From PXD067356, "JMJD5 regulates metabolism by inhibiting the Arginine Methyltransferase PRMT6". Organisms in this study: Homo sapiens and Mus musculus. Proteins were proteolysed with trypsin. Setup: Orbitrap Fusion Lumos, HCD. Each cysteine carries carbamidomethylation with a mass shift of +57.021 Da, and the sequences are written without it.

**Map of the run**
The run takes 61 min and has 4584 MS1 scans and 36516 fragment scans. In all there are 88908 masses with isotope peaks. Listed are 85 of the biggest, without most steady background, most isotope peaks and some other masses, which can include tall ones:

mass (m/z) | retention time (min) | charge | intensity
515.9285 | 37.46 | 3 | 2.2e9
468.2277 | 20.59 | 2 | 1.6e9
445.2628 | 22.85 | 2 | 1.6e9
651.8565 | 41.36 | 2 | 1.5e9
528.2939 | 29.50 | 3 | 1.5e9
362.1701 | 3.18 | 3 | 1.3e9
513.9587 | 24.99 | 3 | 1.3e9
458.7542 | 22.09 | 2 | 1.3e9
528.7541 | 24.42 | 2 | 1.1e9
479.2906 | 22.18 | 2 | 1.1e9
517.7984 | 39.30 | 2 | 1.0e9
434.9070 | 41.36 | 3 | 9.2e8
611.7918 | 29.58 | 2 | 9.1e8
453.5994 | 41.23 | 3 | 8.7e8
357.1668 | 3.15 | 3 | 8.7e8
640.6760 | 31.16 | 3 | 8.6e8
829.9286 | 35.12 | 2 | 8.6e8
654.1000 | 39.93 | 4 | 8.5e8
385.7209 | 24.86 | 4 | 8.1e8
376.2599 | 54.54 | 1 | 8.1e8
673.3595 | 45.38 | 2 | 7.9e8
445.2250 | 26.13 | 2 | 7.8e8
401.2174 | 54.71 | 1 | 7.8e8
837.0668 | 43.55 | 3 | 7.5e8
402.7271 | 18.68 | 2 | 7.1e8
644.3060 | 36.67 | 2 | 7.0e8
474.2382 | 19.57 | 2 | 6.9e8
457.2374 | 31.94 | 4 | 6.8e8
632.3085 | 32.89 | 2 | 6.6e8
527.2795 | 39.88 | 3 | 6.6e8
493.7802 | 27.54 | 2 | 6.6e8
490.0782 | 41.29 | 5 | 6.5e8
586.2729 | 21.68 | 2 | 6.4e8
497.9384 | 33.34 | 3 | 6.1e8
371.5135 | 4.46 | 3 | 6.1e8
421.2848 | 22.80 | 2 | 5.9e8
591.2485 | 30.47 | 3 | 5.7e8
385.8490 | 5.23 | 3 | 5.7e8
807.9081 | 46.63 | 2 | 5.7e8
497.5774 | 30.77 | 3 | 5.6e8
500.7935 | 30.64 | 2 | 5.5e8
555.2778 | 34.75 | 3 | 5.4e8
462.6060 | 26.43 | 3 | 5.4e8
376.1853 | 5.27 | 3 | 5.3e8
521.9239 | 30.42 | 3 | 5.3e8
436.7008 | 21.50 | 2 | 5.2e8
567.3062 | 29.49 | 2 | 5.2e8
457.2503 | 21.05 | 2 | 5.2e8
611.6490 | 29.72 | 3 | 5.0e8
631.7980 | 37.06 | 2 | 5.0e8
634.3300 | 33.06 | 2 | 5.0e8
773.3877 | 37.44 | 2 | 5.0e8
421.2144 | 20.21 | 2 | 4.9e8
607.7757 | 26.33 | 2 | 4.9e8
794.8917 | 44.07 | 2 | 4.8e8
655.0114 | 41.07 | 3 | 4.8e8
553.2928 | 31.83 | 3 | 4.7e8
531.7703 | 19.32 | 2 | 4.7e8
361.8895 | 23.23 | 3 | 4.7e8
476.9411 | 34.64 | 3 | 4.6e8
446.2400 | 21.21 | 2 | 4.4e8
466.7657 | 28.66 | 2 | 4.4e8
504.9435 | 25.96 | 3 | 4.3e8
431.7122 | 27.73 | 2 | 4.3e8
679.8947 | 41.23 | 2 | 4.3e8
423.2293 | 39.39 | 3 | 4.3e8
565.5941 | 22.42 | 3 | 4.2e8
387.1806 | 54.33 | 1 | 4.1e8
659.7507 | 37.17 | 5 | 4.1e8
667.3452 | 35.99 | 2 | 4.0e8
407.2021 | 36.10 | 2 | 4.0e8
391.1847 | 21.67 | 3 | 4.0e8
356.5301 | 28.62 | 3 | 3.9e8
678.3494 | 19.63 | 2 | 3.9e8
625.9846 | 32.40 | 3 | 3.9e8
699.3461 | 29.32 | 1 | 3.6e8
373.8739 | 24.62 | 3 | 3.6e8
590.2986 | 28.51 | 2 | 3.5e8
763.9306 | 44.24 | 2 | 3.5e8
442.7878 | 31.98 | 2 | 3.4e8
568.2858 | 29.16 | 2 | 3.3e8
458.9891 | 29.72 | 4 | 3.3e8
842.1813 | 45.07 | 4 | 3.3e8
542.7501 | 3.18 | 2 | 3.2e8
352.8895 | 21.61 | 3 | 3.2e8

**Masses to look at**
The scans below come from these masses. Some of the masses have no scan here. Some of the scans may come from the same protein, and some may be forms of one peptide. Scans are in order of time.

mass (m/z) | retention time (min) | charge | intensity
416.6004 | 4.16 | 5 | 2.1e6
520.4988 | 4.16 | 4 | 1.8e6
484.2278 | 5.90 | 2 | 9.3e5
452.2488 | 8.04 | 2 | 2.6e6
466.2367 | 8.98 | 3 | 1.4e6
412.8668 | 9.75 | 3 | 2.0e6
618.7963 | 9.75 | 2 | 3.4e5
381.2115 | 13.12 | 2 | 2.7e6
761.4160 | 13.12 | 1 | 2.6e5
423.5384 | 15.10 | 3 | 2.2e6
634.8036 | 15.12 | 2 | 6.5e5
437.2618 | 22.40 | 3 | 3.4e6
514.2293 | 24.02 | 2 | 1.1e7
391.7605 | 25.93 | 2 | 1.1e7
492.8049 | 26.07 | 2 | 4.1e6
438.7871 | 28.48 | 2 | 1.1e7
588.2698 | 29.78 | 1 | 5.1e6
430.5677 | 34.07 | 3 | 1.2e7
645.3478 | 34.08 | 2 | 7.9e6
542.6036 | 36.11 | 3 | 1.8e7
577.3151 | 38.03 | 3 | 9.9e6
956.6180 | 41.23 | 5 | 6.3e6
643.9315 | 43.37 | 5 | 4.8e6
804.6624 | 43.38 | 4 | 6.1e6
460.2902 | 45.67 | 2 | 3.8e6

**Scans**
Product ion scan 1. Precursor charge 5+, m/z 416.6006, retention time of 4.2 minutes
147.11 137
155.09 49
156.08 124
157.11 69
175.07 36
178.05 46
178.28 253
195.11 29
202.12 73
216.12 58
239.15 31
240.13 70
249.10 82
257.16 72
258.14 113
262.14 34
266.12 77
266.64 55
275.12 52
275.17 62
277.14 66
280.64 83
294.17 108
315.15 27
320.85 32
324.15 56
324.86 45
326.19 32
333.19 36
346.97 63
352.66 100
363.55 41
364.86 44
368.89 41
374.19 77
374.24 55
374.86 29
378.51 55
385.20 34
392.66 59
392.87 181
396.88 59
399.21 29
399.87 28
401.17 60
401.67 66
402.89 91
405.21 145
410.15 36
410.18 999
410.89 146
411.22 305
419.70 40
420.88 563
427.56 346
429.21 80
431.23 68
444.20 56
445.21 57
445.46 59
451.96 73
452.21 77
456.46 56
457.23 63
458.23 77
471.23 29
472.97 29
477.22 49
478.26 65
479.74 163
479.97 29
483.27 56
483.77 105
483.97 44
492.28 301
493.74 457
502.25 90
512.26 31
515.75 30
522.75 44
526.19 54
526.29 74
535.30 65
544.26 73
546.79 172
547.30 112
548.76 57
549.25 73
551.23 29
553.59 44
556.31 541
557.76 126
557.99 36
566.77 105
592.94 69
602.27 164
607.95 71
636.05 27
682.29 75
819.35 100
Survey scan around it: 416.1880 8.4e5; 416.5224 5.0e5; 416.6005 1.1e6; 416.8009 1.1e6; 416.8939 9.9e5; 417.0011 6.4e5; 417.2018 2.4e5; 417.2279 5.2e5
Fragment annotation: y1 = 147.11, y2 = 275.17, y11^3 = 420.88, b2 = 294.17, b3 = 431.23, b3^2 = 216.12, b4^2 = 280.64, b5^2 = 324.15, b6^2 = 352.66, b7 = 819.35, b7^2 = 410.18, b16^3 = 602.27, y2-H2O = 257.16, y2-NH3 = 258.14, y4-NH3 = 444.20, y5-NH3^2 = 266.12, b2-NH3 = 277.14, b5-H2O^2 = 315.15, b7-H2O^2 = 401.17, b7-NH3^2 = 401.67
First choice: HRHESGDSRERPSSGEQK
How sure: probable, 90%

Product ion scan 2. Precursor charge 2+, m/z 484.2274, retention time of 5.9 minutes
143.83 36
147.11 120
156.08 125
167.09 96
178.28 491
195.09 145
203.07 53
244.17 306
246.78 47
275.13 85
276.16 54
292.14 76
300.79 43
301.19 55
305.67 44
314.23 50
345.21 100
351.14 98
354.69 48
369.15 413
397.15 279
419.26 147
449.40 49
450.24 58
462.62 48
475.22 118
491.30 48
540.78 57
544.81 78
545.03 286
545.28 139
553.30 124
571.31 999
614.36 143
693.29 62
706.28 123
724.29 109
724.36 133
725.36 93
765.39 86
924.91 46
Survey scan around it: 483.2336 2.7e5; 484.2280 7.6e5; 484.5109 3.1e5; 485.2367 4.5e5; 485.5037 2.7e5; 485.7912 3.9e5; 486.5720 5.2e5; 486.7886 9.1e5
Fragment annotation: y1 = 147.11, y2 = 244.17, y3 = 345.21, y5 = 571.31, y6^2 = 354.69, y7 = 765.39, b2 = 203.07, b4 = 397.15, b7 = 724.29, y5-H2O = 553.30, b7-H2O = 706.28, a4 = 369.15, parent-H2O^2 = 475.22, int(GH-CO) = 167.09, int(GH) = 195.09
First choice: SDGHPETPK
How sure: confident, 99%

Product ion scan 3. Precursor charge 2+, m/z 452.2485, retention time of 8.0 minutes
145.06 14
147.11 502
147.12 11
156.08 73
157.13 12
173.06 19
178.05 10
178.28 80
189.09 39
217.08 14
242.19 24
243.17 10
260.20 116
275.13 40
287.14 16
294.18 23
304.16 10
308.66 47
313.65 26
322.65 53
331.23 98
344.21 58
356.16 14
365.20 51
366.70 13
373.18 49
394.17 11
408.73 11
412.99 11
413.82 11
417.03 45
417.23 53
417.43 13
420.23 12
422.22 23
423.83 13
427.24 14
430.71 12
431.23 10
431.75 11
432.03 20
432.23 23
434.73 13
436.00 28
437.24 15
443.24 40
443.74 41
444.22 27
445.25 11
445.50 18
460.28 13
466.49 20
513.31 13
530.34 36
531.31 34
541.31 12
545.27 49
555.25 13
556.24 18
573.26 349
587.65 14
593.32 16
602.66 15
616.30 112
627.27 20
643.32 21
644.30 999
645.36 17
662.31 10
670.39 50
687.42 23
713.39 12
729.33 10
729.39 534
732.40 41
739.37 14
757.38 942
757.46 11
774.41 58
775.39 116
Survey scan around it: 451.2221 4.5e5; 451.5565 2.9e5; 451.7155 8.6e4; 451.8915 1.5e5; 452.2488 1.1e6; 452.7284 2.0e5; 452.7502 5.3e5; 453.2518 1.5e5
Fragment annotation: y1 = 147.11, y2 = 260.20, y3 = 331.23, y4 = 460.28, y5 = 531.31, y6 = 687.42, y6^2 = 344.21, y7^2 = 408.73, b2 = 217.08, b3 = 373.18, b4 = 444.22, b5 = 573.26, b5^2 = 287.14, b6 = 644.30, b6^2 = 322.65, b7 = 757.38, y2-H2O = 242.19, y2-NH3 = 243.17, y6-NH3 = 670.39, b3-NH3 = 356.16, b5-H2O = 555.25, b5-NH3 = 556.24, b6-NH3 = 627.27, b6-H2O^2 = 313.65, b7-H2O = 739.37, a2 = 189.09, a5 = 545.27, a6 = 616.30, a7 = 729.39, parent-H2O^2 = 443.24, parent-NH3^2 = 443.74
First choice: SERAEALK
How sure: confident, 99%

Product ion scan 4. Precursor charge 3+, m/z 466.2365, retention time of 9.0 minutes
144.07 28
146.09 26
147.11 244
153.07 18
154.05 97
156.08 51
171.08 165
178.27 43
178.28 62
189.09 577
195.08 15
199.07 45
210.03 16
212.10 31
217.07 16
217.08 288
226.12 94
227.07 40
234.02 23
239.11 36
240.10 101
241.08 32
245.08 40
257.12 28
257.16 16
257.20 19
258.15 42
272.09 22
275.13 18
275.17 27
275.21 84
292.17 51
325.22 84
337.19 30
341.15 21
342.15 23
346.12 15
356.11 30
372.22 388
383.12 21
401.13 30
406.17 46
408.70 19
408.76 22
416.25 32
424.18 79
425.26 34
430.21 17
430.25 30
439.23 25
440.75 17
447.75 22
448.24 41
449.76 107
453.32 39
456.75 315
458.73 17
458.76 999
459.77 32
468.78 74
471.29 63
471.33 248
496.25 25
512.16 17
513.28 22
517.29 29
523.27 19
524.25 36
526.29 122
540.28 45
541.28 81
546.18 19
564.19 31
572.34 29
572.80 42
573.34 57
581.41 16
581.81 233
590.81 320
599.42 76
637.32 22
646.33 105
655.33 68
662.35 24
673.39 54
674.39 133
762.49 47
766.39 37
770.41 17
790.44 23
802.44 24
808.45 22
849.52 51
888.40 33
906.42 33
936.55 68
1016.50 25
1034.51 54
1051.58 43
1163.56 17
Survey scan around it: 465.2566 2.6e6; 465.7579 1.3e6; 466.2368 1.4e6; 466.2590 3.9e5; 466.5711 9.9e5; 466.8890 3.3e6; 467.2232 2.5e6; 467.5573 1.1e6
Fragment annotation: y1 = 147.11, y2 = 275.21, y4 = 471.33, y5 = 599.42, y6 = 762.49, y7 = 849.52, y7^2 = 425.26, y8 = 936.55, y8^2 = 468.78, y9 = 1051.58, y9^2 = 526.29, y10^2 = 590.81, y11^2 = 655.33, b2 = 217.08, b3 = 346.12, y2-H2O = 257.20, y4-H2O = 453.32, y8-H2O^2 = 459.77, y9-H2O^2 = 517.29, y10-H2O^2 = 581.81, y11-H2O^2 = 646.33, b2-H2O = 199.07, a2 = 189.09, int(KPV) = 325.22
First choice: SEEDSSYKPVKK
How sure: confident, 99%

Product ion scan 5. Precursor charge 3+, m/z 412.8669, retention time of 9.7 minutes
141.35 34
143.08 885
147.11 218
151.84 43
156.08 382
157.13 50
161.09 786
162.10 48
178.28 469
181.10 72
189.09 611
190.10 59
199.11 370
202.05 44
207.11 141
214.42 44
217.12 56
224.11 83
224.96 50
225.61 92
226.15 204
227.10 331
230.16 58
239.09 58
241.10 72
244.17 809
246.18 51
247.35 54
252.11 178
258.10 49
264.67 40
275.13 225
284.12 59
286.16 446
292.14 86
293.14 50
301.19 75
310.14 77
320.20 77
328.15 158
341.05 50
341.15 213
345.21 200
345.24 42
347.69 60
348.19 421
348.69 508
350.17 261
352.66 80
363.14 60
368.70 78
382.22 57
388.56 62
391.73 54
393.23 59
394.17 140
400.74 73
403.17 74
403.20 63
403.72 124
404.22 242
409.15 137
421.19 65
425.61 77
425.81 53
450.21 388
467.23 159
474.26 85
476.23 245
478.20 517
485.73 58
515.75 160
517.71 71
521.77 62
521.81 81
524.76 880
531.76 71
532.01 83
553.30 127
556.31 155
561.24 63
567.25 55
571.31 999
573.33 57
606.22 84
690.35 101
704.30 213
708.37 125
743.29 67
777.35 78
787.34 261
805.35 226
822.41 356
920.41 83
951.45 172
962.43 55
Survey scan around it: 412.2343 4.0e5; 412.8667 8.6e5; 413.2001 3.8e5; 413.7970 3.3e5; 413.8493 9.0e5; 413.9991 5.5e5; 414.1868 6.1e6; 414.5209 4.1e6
Fragment annotation: y1 = 147.11, y2 = 244.17, y3 = 345.21, y4 = 474.26, y5 = 571.31, y5^2 = 286.16, y6 = 708.37, y7 = 822.41, y8 = 951.45, y8^2 = 476.23, y9^2 = 524.76, y9^3 = 350.17, b2 = 189.09, y2-H2O = 226.15, y5-H2O = 553.30, y6-H2O = 690.35, y8-H2O^2 = 467.23, y9-H2O^2 = 515.75, a2 = 161.09, int(TPE-H2O) = 310.14, int(TPE) = 328.15, int(PEN) = 341.15, int(PENH) = 478.20, int(PENHPE) = 704.30
First choice: STPENHPETPK
How sure: confident, 99%

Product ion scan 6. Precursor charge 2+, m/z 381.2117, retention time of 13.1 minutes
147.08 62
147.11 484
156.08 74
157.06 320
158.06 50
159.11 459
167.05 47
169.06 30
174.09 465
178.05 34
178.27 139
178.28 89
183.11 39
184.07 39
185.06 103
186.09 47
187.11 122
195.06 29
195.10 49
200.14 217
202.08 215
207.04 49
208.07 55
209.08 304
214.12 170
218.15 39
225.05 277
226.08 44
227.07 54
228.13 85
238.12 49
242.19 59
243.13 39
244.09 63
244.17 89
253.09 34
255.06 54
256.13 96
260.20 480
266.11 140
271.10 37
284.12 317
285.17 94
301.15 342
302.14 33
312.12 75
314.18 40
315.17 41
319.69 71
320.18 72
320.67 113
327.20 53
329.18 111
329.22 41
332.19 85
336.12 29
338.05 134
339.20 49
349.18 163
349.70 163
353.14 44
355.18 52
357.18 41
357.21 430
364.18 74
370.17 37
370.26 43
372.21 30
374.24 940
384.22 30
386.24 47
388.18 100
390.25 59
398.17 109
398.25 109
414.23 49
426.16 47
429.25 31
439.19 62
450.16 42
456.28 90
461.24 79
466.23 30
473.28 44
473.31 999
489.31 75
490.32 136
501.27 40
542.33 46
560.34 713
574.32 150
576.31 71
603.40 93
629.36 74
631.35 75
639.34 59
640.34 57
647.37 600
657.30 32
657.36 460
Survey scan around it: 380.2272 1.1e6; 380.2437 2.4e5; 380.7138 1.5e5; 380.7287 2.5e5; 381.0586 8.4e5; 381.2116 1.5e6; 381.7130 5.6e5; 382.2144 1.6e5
Fragment annotation: y1 = 147.11, y2 = 260.20, y3 = 374.24, y4 = 473.31, y5 = 560.34, y6 = 647.37, b2 = 202.08, b4 = 388.18, y2-H2O = 242.19, y3-NH3 = 357.21, y4-NH3 = 456.28, y5-H2O = 542.33, y6-H2O = 629.36, b2-H2O = 184.07, b2-NH3 = 185.06, b3-H2O = 271.10, b4-H2O = 370.17, a2 = 174.09, parent-H2O^2 = 372.21, int(SV-CO) = 159.11, int(SV) = 187.11, int(NL-CO) = 200.14, int(VN) = 214.12, int(NL) = 228.13, int(SVN) = 301.15, int(VNL) = 327.20, int(SVNL) = 414.23
First choice: NSSVNLK
How sure: confident, 99%

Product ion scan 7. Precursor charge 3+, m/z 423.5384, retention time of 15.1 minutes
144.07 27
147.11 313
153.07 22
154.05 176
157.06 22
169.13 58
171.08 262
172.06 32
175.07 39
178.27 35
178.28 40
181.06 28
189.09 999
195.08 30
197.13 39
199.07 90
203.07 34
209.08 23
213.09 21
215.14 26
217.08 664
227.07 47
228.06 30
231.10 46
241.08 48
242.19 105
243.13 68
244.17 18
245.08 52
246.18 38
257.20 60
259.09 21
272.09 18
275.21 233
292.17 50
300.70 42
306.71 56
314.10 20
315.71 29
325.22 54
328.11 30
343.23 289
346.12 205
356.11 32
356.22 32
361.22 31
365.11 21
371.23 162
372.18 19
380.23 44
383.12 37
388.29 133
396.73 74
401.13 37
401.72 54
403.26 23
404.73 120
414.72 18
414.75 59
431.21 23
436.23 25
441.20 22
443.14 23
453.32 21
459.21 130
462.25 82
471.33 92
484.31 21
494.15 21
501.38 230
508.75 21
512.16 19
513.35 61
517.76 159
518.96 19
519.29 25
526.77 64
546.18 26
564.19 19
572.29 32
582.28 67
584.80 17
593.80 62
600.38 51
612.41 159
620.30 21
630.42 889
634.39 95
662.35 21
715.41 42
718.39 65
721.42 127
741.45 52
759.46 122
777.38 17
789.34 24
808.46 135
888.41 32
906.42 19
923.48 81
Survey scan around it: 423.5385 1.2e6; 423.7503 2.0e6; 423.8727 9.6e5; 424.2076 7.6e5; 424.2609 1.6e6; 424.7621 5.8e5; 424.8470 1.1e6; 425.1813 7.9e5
Against scan 4, the neutral mass is about 128.09 Da lighter. Shared peaks include scan 4's b2, b3 and y1. Shifted by that mass, divided by the ion's charge: that scan's y4 to 343.23 (y3 here), y5 to 471.33 (y4 here), y6 to 634.39 (y5 here), y7 to 721.42 (y6 here), y7^2 to 361.22 (y6^2 here).
Fragment annotation: y1 = 147.11, y2 = 246.18, y3 = 343.23, y4 = 471.33, y5 = 634.39, y6 = 721.42, y6^2 = 361.22, y7 = 808.46, y7^2 = 404.73, y8 = 923.48, y8^2 = 462.25, y9^2 = 526.77, b2 = 217.08, b3 = 346.12, y3-H2O = 325.22, y4-H2O = 453.32, y9-H2O^2 = 517.76, y10-H2O^2 = 582.28, b2-H2O = 199.07, b3-H2O = 328.11, b4-H2O = 443.14, a2 = 189.09, int(SS-H2O) = 157.06, int(PV-CO) = 169.13, int(SS) = 175.07, int(PV) = 197.13, int(DS) = 203.07, int(ED-H2O) = 227.07, int(EE-CO) = 231.10, int(EE-H2O) = 241.08, int(ED) = 245.08, int(EE) = 259.09, int(YK) = 292.17
First choice: SEEDSSYKPVK
How sure: confident, 99%

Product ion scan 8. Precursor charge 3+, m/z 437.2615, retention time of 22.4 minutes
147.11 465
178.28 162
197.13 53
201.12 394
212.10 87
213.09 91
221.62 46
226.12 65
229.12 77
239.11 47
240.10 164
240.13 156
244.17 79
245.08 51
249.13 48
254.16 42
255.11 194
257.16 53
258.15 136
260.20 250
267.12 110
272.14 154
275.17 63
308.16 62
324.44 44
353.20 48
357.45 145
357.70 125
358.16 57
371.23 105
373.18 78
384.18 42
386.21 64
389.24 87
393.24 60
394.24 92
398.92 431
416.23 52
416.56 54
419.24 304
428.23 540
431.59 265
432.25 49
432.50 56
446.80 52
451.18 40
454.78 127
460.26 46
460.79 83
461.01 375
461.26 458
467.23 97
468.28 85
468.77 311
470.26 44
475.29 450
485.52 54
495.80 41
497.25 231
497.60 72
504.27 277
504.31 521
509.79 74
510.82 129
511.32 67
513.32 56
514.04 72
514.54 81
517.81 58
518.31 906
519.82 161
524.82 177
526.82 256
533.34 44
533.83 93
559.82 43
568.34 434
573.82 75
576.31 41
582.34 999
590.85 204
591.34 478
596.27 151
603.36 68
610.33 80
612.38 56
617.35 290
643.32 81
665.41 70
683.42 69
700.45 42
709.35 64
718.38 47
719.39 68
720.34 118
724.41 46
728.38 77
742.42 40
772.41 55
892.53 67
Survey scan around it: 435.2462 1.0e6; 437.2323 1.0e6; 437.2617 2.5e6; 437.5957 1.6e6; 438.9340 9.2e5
Fragment annotation: y1 = 147.11, y2 = 275.17, y6 = 700.45, y9^2 = 519.82, y10^3 = 398.92, b2 = 272.14, b4 = 497.25, b4^2 = 249.13, b5 = 610.33, b7^2 = 419.24, b8^2 = 468.77, b9^2 = 518.31, b10^2 = 582.34, y2-H2O = 257.16, y2-NH3 = 258.15, y5-NH3 = 612.38, y6-NH3 = 683.42, b2-NH3 = 255.11, b8-NH3^2 = 460.26, b9-NH3^2 = 509.79, b10-NH3^2 = 573.82, parent-NH3^3 = 431.59, int(PQIARV) = 665.41
First choice: DRPQIARVVQK
How sure: confident, 99%

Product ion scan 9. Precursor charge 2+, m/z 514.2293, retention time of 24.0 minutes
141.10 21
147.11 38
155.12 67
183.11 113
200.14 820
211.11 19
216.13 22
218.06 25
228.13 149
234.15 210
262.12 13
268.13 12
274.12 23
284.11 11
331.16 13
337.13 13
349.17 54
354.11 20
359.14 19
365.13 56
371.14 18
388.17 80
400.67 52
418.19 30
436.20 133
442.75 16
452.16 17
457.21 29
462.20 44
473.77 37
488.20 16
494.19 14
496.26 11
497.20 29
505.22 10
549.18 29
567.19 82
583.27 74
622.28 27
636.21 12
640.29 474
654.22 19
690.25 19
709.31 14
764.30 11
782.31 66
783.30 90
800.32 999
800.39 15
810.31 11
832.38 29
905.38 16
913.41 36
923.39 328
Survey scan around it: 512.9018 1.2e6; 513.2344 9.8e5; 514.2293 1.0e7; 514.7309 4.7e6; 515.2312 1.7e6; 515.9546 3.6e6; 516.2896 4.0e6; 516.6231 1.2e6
Fragment annotation: y1 = 147.11, y2 = 234.15, y3 = 349.17, y4 = 436.20, y5 = 583.27, y6 = 640.29, y7 = 800.32, y7^2 = 400.67, y8 = 913.41, y8^2 = 457.21, b2 = 228.13, b3 = 388.17, y2-H2O = 216.13, y3-H2O = 331.16, y4-H2O = 418.19, y6-H2O = 622.28, y7-H2O = 782.31, y7-NH3 = 783.30, b2-NH3 = 211.11, b3-NH3 = 371.14, a2 = 200.14, parent-H2O^2 = 505.22, int(CG) = 218.06, int(LC) = 274.12, int(CGF) = 365.13, int(CGFS) = 452.16
First choice: NLCGFSDSK
How sure: confident, 99%

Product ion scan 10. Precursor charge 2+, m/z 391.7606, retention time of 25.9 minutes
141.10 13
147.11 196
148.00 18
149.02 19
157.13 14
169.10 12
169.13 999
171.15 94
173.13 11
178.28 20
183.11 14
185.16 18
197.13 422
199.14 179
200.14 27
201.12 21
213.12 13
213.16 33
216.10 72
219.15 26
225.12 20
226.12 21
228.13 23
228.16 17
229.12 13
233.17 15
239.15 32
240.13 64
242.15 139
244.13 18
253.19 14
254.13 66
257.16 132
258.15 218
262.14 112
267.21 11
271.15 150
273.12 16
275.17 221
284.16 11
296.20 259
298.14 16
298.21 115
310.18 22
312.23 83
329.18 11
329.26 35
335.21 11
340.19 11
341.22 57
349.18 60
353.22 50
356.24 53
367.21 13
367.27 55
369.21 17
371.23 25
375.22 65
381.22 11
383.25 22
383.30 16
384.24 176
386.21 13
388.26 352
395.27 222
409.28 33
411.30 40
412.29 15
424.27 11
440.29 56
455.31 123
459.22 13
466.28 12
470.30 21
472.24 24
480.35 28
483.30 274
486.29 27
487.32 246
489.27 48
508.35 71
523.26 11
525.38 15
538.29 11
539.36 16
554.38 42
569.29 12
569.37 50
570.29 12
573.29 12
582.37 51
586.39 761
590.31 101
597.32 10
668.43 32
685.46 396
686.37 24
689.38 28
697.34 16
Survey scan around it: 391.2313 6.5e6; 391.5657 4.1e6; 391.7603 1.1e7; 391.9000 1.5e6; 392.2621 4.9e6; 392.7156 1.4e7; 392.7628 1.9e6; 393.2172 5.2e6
Fragment annotation: y1 = 147.11, y2 = 275.17, y3 = 388.26, y4 = 487.32, y5 = 586.39, y6 = 685.46, b2 = 197.13, b3 = 296.20, b4 = 395.27, b5 = 508.35, y2-H2O = 257.16, y2-NH3 = 258.15, y3-NH3 = 371.23, y4-NH3 = 470.30, y5-NH3 = 569.37, y6-NH3 = 668.43, a2 = 169.13, a4 = 367.27, a5 = 480.35, parent-NH3^2 = 383.25, int(VV-CO) = 171.15, int(VL-CO) = 185.16, int(VV) = 199.14, int(VL) = 213.16, int(LQ) = 242.15, int(VVV) = 298.21, int(VVL) = 312.23, int(VLQ) = 341.22, int(VVVL) = 411.30, int(VVLQ) = 440.29
First choice: PVVVLQK
How sure: confident, 99%

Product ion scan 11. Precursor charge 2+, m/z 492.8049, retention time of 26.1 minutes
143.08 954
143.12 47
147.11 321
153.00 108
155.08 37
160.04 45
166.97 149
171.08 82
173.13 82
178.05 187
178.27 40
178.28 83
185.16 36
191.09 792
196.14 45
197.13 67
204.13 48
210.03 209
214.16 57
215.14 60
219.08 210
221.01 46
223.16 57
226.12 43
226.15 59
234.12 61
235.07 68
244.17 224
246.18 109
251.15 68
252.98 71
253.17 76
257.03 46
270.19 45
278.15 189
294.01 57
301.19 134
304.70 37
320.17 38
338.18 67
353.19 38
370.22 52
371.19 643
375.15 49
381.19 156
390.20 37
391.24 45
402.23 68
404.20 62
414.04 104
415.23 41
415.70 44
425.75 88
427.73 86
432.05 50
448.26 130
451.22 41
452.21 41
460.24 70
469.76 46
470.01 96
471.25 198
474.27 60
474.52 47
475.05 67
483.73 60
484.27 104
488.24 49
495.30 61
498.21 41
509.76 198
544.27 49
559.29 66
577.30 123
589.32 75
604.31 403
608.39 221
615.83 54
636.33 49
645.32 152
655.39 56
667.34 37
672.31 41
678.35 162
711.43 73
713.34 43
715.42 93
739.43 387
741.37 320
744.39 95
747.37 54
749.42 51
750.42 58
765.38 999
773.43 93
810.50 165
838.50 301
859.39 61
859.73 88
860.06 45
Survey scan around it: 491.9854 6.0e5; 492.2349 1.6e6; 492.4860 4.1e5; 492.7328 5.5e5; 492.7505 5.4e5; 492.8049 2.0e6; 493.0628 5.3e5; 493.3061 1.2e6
Fragment annotation: y1 = 147.11, y2 = 246.18, y6 = 715.42, b2 = 270.19, b4 = 495.30, b5 = 608.39, b5^2 = 304.70, b6 = 739.43, b6^2 = 370.22, b7 = 838.50, b2-NH3 = 253.17, a6 = 711.43, a7 = 810.50
First choice: IRPQLMVK
How sure: probable, 85%

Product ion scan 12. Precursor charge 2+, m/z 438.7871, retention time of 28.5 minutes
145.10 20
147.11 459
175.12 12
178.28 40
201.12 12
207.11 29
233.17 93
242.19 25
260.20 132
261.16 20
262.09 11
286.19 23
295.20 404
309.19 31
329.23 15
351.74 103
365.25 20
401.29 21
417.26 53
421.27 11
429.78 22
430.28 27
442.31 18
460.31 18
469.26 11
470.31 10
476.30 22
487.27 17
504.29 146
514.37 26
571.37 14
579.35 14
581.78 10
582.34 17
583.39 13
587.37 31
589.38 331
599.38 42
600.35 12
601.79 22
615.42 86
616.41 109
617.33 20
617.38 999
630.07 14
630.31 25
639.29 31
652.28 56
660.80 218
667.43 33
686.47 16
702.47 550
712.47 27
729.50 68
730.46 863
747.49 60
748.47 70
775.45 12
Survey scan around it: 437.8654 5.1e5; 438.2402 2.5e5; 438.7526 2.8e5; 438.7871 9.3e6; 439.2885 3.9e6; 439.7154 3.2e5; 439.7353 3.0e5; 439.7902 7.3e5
Fragment annotation: y1 = 147.11, y2 = 260.20, y4 = 460.31, y6 = 729.50, y6^2 = 365.25, b2 = 261.16, b3 = 417.26, b4 = 504.29, b5 = 617.38, b5^2 = 309.19, b6 = 730.46, y2-H2O = 242.19, y6-NH3 = 712.47, b4-NH3 = 487.27, b5-NH3 = 600.35, a2 = 233.17, a4 = 476.30, a5 = 589.38, a6 = 702.47, parent-H2O^2 = 429.78, parent-NH3^2 = 430.28, int(SI) = 201.12, int(LRSI) = 470.31
First choice: FLRSIIK
How sure: confident, 99%

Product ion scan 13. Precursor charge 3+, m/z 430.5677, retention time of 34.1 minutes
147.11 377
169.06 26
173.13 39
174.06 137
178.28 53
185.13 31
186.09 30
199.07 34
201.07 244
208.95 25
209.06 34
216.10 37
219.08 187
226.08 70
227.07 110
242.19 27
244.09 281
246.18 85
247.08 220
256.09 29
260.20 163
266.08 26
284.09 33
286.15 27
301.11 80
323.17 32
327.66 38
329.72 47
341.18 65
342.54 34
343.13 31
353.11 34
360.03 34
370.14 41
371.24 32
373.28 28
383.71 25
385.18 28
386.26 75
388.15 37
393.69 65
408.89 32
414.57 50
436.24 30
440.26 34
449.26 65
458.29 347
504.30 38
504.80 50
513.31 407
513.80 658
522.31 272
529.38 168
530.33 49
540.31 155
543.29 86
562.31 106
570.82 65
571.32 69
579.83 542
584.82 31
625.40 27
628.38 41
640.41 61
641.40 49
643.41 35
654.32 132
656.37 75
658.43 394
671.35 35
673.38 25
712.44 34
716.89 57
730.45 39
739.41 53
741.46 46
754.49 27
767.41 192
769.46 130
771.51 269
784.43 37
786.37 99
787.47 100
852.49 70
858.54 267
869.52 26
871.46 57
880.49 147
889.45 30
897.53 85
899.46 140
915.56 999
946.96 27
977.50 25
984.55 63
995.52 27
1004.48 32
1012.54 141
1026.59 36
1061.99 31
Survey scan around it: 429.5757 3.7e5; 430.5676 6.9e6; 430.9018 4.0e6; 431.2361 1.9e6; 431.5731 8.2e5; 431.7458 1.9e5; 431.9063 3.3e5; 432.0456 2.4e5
Fragment annotation: y1 = 147.11, y2 = 260.20, y3 = 373.28, y4 = 529.38, y5 = 658.43, y5^2 = 329.72, y6 = 771.51, y6^2 = 386.26, y7 = 858.54, y8 = 915.56, y8^2 = 458.29, y9^2 = 522.31, y10^2 = 579.83, b2 = 247.08, y2-H2O = 242.19, y5-H2O = 640.41, y5-NH3 = 641.40, y6-NH3 = 754.49, y9-NH3 = 1026.59, y9-H2O^2 = 513.31, y9-NH3^2 = 513.80, y10-H2O^2 = 570.82, y10-NH3^2 = 571.32, a2 = 219.08, int(QG) = 186.09, int(DQ-CO) = 216.10, int(DQ) = 244.09, int(ER) = 286.15, int(DQG) = 301.11, int(DQGS) = 388.15
First choice: MDQGSIERILK
How sure: confident, 99%

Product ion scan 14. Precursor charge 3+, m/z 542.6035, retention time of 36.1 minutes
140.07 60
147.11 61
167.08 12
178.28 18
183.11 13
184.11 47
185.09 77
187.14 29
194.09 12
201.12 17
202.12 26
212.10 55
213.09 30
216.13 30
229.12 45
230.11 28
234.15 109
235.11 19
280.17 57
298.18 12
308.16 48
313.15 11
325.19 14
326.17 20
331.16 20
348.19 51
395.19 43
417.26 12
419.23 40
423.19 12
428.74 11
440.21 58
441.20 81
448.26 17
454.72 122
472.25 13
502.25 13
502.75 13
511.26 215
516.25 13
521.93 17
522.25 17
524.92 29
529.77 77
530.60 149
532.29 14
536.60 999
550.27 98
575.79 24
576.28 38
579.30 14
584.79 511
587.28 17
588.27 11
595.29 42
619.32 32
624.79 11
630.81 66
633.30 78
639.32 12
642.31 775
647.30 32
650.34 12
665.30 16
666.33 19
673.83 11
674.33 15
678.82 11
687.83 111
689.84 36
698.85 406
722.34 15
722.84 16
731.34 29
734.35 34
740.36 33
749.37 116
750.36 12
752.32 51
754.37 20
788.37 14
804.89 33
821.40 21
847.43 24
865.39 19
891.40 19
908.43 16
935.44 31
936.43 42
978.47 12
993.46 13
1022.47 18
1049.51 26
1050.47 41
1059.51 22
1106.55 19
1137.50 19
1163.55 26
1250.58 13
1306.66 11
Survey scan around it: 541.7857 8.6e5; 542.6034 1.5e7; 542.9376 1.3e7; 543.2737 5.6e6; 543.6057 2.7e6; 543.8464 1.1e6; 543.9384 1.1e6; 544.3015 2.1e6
Fragment annotation: y1 = 147.11, y2 = 234.15, y3 = 348.19, y4 = 419.23, y5 = 550.27, y6 = 665.30, y7 = 752.32, y8 = 908.43, y8^2 = 454.72, y9^2 = 511.26, y10^2 = 584.79, y11^2 = 642.31, y12^2 = 698.85, y13^2 = 749.37, b2 = 230.11, y2-H2O = 216.13, y3-NH3 = 331.16, y8-NH3 = 891.40, y9-H2O^2 = 502.25, y9-NH3^2 = 502.75, y10-H2O^2 = 575.79, y10-NH3^2 = 576.28, y11-H2O^2 = 633.30, y12-H2O^2 = 689.84, b2-H2O = 212.10, b2-NH3 = 213.09, b3-H2O = 325.19, b3-NH3 = 326.17, b4-H2O = 440.21, b4-NH3 = 441.20, b5-H2O = 587.28, b5-NH3 = 588.27, b7-H2O^2 = 428.74, b8-H2O^2 = 472.25, b9-NH3 = 1059.51, b9-H2O^2 = 529.77, b10-H2O^2 = 595.29, b11-H2O^2 = 630.81, b12-H2O^2 = 687.83, b13-H2O^2 = 731.34, a2 = 202.12, parent-H2O^3 = 536.60, int(LD-CO) = 201.12, int(LD) = 229.12, int(FLR) = 417.26, int(DFLR) = 532.29
First choice: QTLDFLRSDMANSK
How sure: confident, 99%

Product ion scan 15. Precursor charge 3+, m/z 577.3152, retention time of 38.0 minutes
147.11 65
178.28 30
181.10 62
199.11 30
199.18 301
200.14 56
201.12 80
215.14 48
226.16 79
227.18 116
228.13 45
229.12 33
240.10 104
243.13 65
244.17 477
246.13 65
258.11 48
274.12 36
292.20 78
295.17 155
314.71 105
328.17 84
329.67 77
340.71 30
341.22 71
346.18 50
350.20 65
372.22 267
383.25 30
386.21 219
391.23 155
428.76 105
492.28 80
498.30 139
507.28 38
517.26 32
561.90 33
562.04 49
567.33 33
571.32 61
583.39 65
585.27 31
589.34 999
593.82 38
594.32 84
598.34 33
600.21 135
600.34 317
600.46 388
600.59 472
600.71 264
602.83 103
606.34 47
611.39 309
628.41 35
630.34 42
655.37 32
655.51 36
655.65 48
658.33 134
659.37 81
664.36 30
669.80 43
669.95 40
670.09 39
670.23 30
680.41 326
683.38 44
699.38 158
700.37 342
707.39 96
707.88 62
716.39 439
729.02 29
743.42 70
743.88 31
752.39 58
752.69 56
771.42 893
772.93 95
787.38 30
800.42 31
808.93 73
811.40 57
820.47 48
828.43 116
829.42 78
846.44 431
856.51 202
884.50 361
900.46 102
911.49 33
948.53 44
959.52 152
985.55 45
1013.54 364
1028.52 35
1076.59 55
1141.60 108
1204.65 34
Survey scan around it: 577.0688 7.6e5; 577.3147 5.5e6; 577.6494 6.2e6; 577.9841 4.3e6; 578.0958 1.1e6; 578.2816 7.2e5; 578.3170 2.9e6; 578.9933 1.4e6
Fragment annotation: y1 = 147.11, y2 = 244.17, y3 = 391.23, y4 = 492.28, y5 = 589.34, y5^2 = 295.17, y7 = 846.44, y8 = 959.52, y12^2 = 752.39, y13^2 = 808.93, b2 = 227.18, b4 = 498.30, b5 = 611.39, b6 = 771.42, b6^2 = 386.21, b7 = 884.50, b8 = 1013.54, b8^2 = 507.28, b9 = 1141.60, y2-H2O = 226.16, y5-H2O = 571.32, y6-H2O = 699.38, y6-NH3 = 700.37, y6-H2O^2 = 350.20, y7-H2O = 828.43, y13-NH3^2 = 800.42, a2 = 199.18, a5 = 583.39, a6 = 743.42, a7 = 856.51, a8 = 985.55, int(PT-H2O) = 181.10, int(PT) = 199.11, int(DI-CO) = 201.12, int(IE-CO) = 215.14, int(DI) = 229.12, int(EQ-H2O) = 240.10, int(IE) = 243.13, int(IC-CO) = 246.13, int(EQ) = 258.11, int(IC) = 274.12, int(PTF-H2O) = 328.17, int(PTF) = 346.18
First choice: ILRDICIEQPTFPK
How sure: confident, 99%

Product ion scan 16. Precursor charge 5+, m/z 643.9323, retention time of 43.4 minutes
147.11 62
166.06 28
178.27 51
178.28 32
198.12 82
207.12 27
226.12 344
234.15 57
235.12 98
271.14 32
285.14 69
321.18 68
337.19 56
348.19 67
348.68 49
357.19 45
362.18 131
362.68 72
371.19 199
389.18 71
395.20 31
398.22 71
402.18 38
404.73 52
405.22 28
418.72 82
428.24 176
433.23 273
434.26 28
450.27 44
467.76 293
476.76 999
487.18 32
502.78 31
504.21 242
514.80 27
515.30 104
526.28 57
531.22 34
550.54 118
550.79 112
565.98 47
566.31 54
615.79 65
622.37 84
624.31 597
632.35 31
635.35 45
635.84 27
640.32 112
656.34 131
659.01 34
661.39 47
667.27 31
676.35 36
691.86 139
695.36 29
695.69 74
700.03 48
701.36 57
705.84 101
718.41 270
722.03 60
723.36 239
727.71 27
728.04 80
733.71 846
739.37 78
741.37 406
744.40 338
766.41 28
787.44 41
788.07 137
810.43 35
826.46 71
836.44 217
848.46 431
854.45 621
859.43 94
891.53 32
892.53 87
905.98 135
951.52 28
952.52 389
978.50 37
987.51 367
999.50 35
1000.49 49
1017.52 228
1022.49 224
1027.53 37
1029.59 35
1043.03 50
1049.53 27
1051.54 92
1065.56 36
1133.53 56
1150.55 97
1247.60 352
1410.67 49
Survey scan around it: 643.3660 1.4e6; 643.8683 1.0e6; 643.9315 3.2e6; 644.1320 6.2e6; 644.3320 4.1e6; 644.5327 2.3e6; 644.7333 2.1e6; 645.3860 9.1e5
Fragment annotation: y1 = 147.11, y2 = 234.15, y3 = 321.18, y4 = 434.26, y7 = 661.39, y8 = 718.41, y9^2 = 428.24, y10 = 952.52, y10^2 = 476.76, y16^2 = 848.46, y16^3 = 565.98, y17^2 = 905.98, y18^2 = 987.51, y19^2 = 1051.54, y19^3 = 701.36, y20^3 = 733.71, y21^3 = 788.07, b2 = 285.14, b3 = 398.22, b4 = 526.28, b5 = 640.32, b6 = 741.37, b6^2 = 371.19, b7 = 854.45, b8 = 1017.52, y10-H2O^2 = 467.76, y11-H2O = 1049.53, y18-H2O^2 = 978.50, y19-NH3^2 = 1043.03, b6-H2O = 723.36, b6-H2O^2 = 362.18, b6-NH3^2 = 362.68, b7-H2O = 836.44, b7-H2O^2 = 418.72, b8-H2O = 999.50, b8-NH3 = 1000.49, a7 = 826.46, int(PQ-CO) = 198.12, int(PH-CO) = 207.12, int(PQ) = 226.12, int(PH) = 235.12, int(YPQ) = 389.18, int(PQYD) = 504.21, int(PVYRLD) = 744.40, y16^3+i = 566.31
First choice: FHLQNTLYPQYDPVYRLDPHGGGLLSSK
How sure: confident, 99%

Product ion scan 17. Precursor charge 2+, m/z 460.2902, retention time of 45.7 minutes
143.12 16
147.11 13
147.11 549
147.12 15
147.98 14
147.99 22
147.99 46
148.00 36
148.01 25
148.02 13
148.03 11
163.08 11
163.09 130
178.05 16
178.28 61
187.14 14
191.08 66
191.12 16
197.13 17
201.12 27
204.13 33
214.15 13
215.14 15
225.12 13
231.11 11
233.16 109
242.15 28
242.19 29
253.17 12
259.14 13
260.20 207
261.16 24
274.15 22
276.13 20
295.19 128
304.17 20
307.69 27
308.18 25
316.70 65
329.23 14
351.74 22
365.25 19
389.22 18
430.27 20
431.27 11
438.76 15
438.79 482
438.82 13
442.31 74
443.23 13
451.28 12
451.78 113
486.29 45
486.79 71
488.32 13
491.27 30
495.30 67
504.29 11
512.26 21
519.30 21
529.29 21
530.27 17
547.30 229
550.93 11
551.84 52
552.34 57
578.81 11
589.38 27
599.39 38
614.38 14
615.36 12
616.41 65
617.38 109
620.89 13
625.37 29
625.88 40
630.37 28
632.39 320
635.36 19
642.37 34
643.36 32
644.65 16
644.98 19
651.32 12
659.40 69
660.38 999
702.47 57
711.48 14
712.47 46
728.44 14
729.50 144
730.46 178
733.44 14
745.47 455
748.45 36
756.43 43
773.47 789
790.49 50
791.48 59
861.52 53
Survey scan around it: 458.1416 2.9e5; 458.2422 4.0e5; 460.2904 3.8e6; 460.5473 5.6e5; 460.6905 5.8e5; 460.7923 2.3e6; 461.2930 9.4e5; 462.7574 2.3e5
Relative to scan 12, this peptide measures about 43.01 Da heavier. Shared peaks include that scan's y1, y2, y6 and y6^2. Moved by the same mass: scan 12's b2 to 304.17, b4 to 547.30, b5 to 660.38, b6 to 773.47.
Fragment annotation: y1 = 147.11, y2 = 260.20, y5 = 616.41, y6 = 729.50, y6^2 = 365.25, b1 = 191.08, b2 = 304.17, b4 = 547.30, b4^2 = 274.15, b5 = 660.38, b6 = 773.47, y2-H2O = 242.19, y5-NH3 = 599.39, y6-H2O = 711.48, y6-NH3 = 712.47, b4-H2O = 529.29, b4-NH3 = 530.27, b5-H2O = 642.37, b5-NH3 = 643.36, b6-NH3 = 756.43, a1 = 163.09, a4 = 519.30, a5 = 632.39, a6 = 745.47, parent-H2O^2 = 451.28, parent-NH3^2 = 451.78, int(SI) = 201.12
First choice: (carb)-FLRSIIK
How sure: probable, 90%

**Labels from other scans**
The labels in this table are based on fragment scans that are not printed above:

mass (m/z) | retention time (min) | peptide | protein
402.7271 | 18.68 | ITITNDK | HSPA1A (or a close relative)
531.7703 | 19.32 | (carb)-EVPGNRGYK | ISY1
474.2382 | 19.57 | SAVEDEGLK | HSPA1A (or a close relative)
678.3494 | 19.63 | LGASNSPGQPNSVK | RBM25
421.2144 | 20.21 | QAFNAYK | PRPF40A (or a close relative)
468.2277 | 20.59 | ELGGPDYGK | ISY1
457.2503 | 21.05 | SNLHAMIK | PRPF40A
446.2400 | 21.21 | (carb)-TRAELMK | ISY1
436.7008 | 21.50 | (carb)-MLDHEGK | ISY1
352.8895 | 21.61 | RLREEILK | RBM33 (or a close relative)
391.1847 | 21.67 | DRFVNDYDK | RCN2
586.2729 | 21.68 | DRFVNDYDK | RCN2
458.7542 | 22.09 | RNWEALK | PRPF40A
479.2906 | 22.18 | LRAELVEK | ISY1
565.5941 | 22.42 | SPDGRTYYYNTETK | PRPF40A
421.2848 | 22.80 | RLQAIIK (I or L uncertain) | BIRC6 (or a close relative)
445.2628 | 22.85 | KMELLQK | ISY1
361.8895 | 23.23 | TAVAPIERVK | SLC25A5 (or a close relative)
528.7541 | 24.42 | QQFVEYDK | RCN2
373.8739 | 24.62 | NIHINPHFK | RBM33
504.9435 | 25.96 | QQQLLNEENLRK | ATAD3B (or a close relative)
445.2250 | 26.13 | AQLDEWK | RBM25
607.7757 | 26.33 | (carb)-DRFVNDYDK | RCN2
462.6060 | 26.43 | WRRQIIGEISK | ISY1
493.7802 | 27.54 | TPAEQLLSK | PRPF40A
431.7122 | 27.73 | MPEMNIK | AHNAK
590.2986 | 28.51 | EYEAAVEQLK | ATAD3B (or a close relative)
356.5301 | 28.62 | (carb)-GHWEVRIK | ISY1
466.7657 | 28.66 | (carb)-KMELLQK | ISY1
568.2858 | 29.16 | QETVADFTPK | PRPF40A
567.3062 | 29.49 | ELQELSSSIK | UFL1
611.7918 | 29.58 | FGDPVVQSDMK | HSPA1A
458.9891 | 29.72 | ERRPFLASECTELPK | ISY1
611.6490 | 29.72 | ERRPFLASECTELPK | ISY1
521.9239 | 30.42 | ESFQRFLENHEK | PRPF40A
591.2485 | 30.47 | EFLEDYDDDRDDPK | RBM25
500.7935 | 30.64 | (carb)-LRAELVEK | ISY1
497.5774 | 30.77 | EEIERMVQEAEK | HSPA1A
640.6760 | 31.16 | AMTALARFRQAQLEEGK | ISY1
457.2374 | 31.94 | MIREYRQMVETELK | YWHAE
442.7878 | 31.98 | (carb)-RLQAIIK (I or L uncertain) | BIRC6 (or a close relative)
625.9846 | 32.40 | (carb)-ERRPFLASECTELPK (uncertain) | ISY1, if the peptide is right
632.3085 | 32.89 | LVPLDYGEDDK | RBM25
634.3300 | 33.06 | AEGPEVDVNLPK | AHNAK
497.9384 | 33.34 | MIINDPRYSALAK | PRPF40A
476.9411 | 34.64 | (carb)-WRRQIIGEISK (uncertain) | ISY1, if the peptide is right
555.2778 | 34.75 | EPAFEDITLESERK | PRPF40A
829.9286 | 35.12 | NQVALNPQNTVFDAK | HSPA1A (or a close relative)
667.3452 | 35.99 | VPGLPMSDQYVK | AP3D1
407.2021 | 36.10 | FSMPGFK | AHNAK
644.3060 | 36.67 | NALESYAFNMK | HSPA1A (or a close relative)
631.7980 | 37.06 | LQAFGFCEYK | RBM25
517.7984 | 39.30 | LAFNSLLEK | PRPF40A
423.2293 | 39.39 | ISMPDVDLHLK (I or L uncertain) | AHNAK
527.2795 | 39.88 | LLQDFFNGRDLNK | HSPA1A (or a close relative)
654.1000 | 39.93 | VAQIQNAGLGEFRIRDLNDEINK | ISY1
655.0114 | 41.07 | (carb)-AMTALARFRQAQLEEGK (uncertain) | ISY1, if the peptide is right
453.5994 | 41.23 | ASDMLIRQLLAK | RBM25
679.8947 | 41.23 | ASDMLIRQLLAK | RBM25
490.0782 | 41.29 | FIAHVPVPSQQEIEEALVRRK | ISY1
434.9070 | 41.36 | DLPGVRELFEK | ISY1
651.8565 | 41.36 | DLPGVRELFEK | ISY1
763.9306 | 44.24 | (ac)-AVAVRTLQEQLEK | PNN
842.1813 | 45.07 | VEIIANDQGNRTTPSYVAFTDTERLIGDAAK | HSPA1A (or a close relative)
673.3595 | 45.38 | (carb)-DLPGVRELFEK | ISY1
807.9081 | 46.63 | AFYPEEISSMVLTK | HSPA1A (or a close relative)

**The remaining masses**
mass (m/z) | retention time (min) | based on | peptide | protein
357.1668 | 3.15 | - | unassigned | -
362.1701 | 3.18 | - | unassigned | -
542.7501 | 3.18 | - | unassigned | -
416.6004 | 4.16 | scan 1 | HRHESGDSRERPSSGEQK | NIPBL
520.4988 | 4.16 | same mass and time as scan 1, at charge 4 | HRHESGDSRERPSSGEQK | NIPBL
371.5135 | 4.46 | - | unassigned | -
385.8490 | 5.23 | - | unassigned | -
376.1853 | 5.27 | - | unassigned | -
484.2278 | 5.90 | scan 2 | SDGHPETPK | NIPBL
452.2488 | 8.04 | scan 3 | SERAEALK | NIPBL
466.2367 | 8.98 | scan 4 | SEEDSSYKPVKK | NIPBL
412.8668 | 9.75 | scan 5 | STPENHPETPK | NIPBL
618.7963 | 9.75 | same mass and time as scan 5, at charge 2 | STPENHPETPK | NIPBL
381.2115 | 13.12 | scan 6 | NSSVNLK | NIPBL
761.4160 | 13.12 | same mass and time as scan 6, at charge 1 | NSSVNLK | NIPBL
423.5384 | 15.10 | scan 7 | SEEDSSYKPVK | NIPBL
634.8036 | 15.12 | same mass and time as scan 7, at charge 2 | SEEDSSYKPVK | NIPBL
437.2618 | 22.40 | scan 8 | DRPQIARVVQK | NIPBL
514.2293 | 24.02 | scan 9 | NLCGFSDSK | NIPBL
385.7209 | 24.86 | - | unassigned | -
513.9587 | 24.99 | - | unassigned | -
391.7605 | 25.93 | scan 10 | PVVVLQK | NIPBL
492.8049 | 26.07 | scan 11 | IRPQLMVK | NIPBL
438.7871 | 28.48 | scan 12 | FLRSIIK | NIPBL
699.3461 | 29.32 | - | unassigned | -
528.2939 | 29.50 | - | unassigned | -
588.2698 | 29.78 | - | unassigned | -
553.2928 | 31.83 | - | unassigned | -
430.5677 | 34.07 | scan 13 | MDQGSIERILK | NIPBL
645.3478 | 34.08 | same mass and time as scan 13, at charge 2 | MDQGSIERILK | NIPBL
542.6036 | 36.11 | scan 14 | QTLDFLRSDMANSK | NIPBL
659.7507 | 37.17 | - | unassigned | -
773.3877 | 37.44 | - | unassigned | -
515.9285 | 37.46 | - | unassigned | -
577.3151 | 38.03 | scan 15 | ILRDICIEQPTFPK | NIPBL
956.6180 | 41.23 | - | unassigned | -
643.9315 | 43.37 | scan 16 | FHLQNTLYPQYDPVYRLDPHGGGLLSSK | NIPBL
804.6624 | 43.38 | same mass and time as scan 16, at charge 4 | FHLQNTLYPQYDPVYRLDPHGGGLLSSK | NIPBL
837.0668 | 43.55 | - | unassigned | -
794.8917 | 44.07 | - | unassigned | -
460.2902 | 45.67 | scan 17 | (carb)-FLRSIIK | NIPBL
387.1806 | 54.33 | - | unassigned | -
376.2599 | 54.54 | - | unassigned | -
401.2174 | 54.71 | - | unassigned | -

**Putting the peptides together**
- Scans 1, 2, 3, 4, 5, 6, 7, 8, 9, 10, 11, 12, 13, 14, 15, 16 and 17: 16 peptides of Nipped-B-like protein (NIPBL, Q6KC79). These scans cover residues 591-601, 718-726, 795-802, 870-887, 1001-1007, 1342-1369, 1629-1639, 1726-1732, 1871-1884, 1958-1969, 2015-2022, 2224-2230, 2555-2563, 2592-2605 and 2720-2730 of its 2804 residues.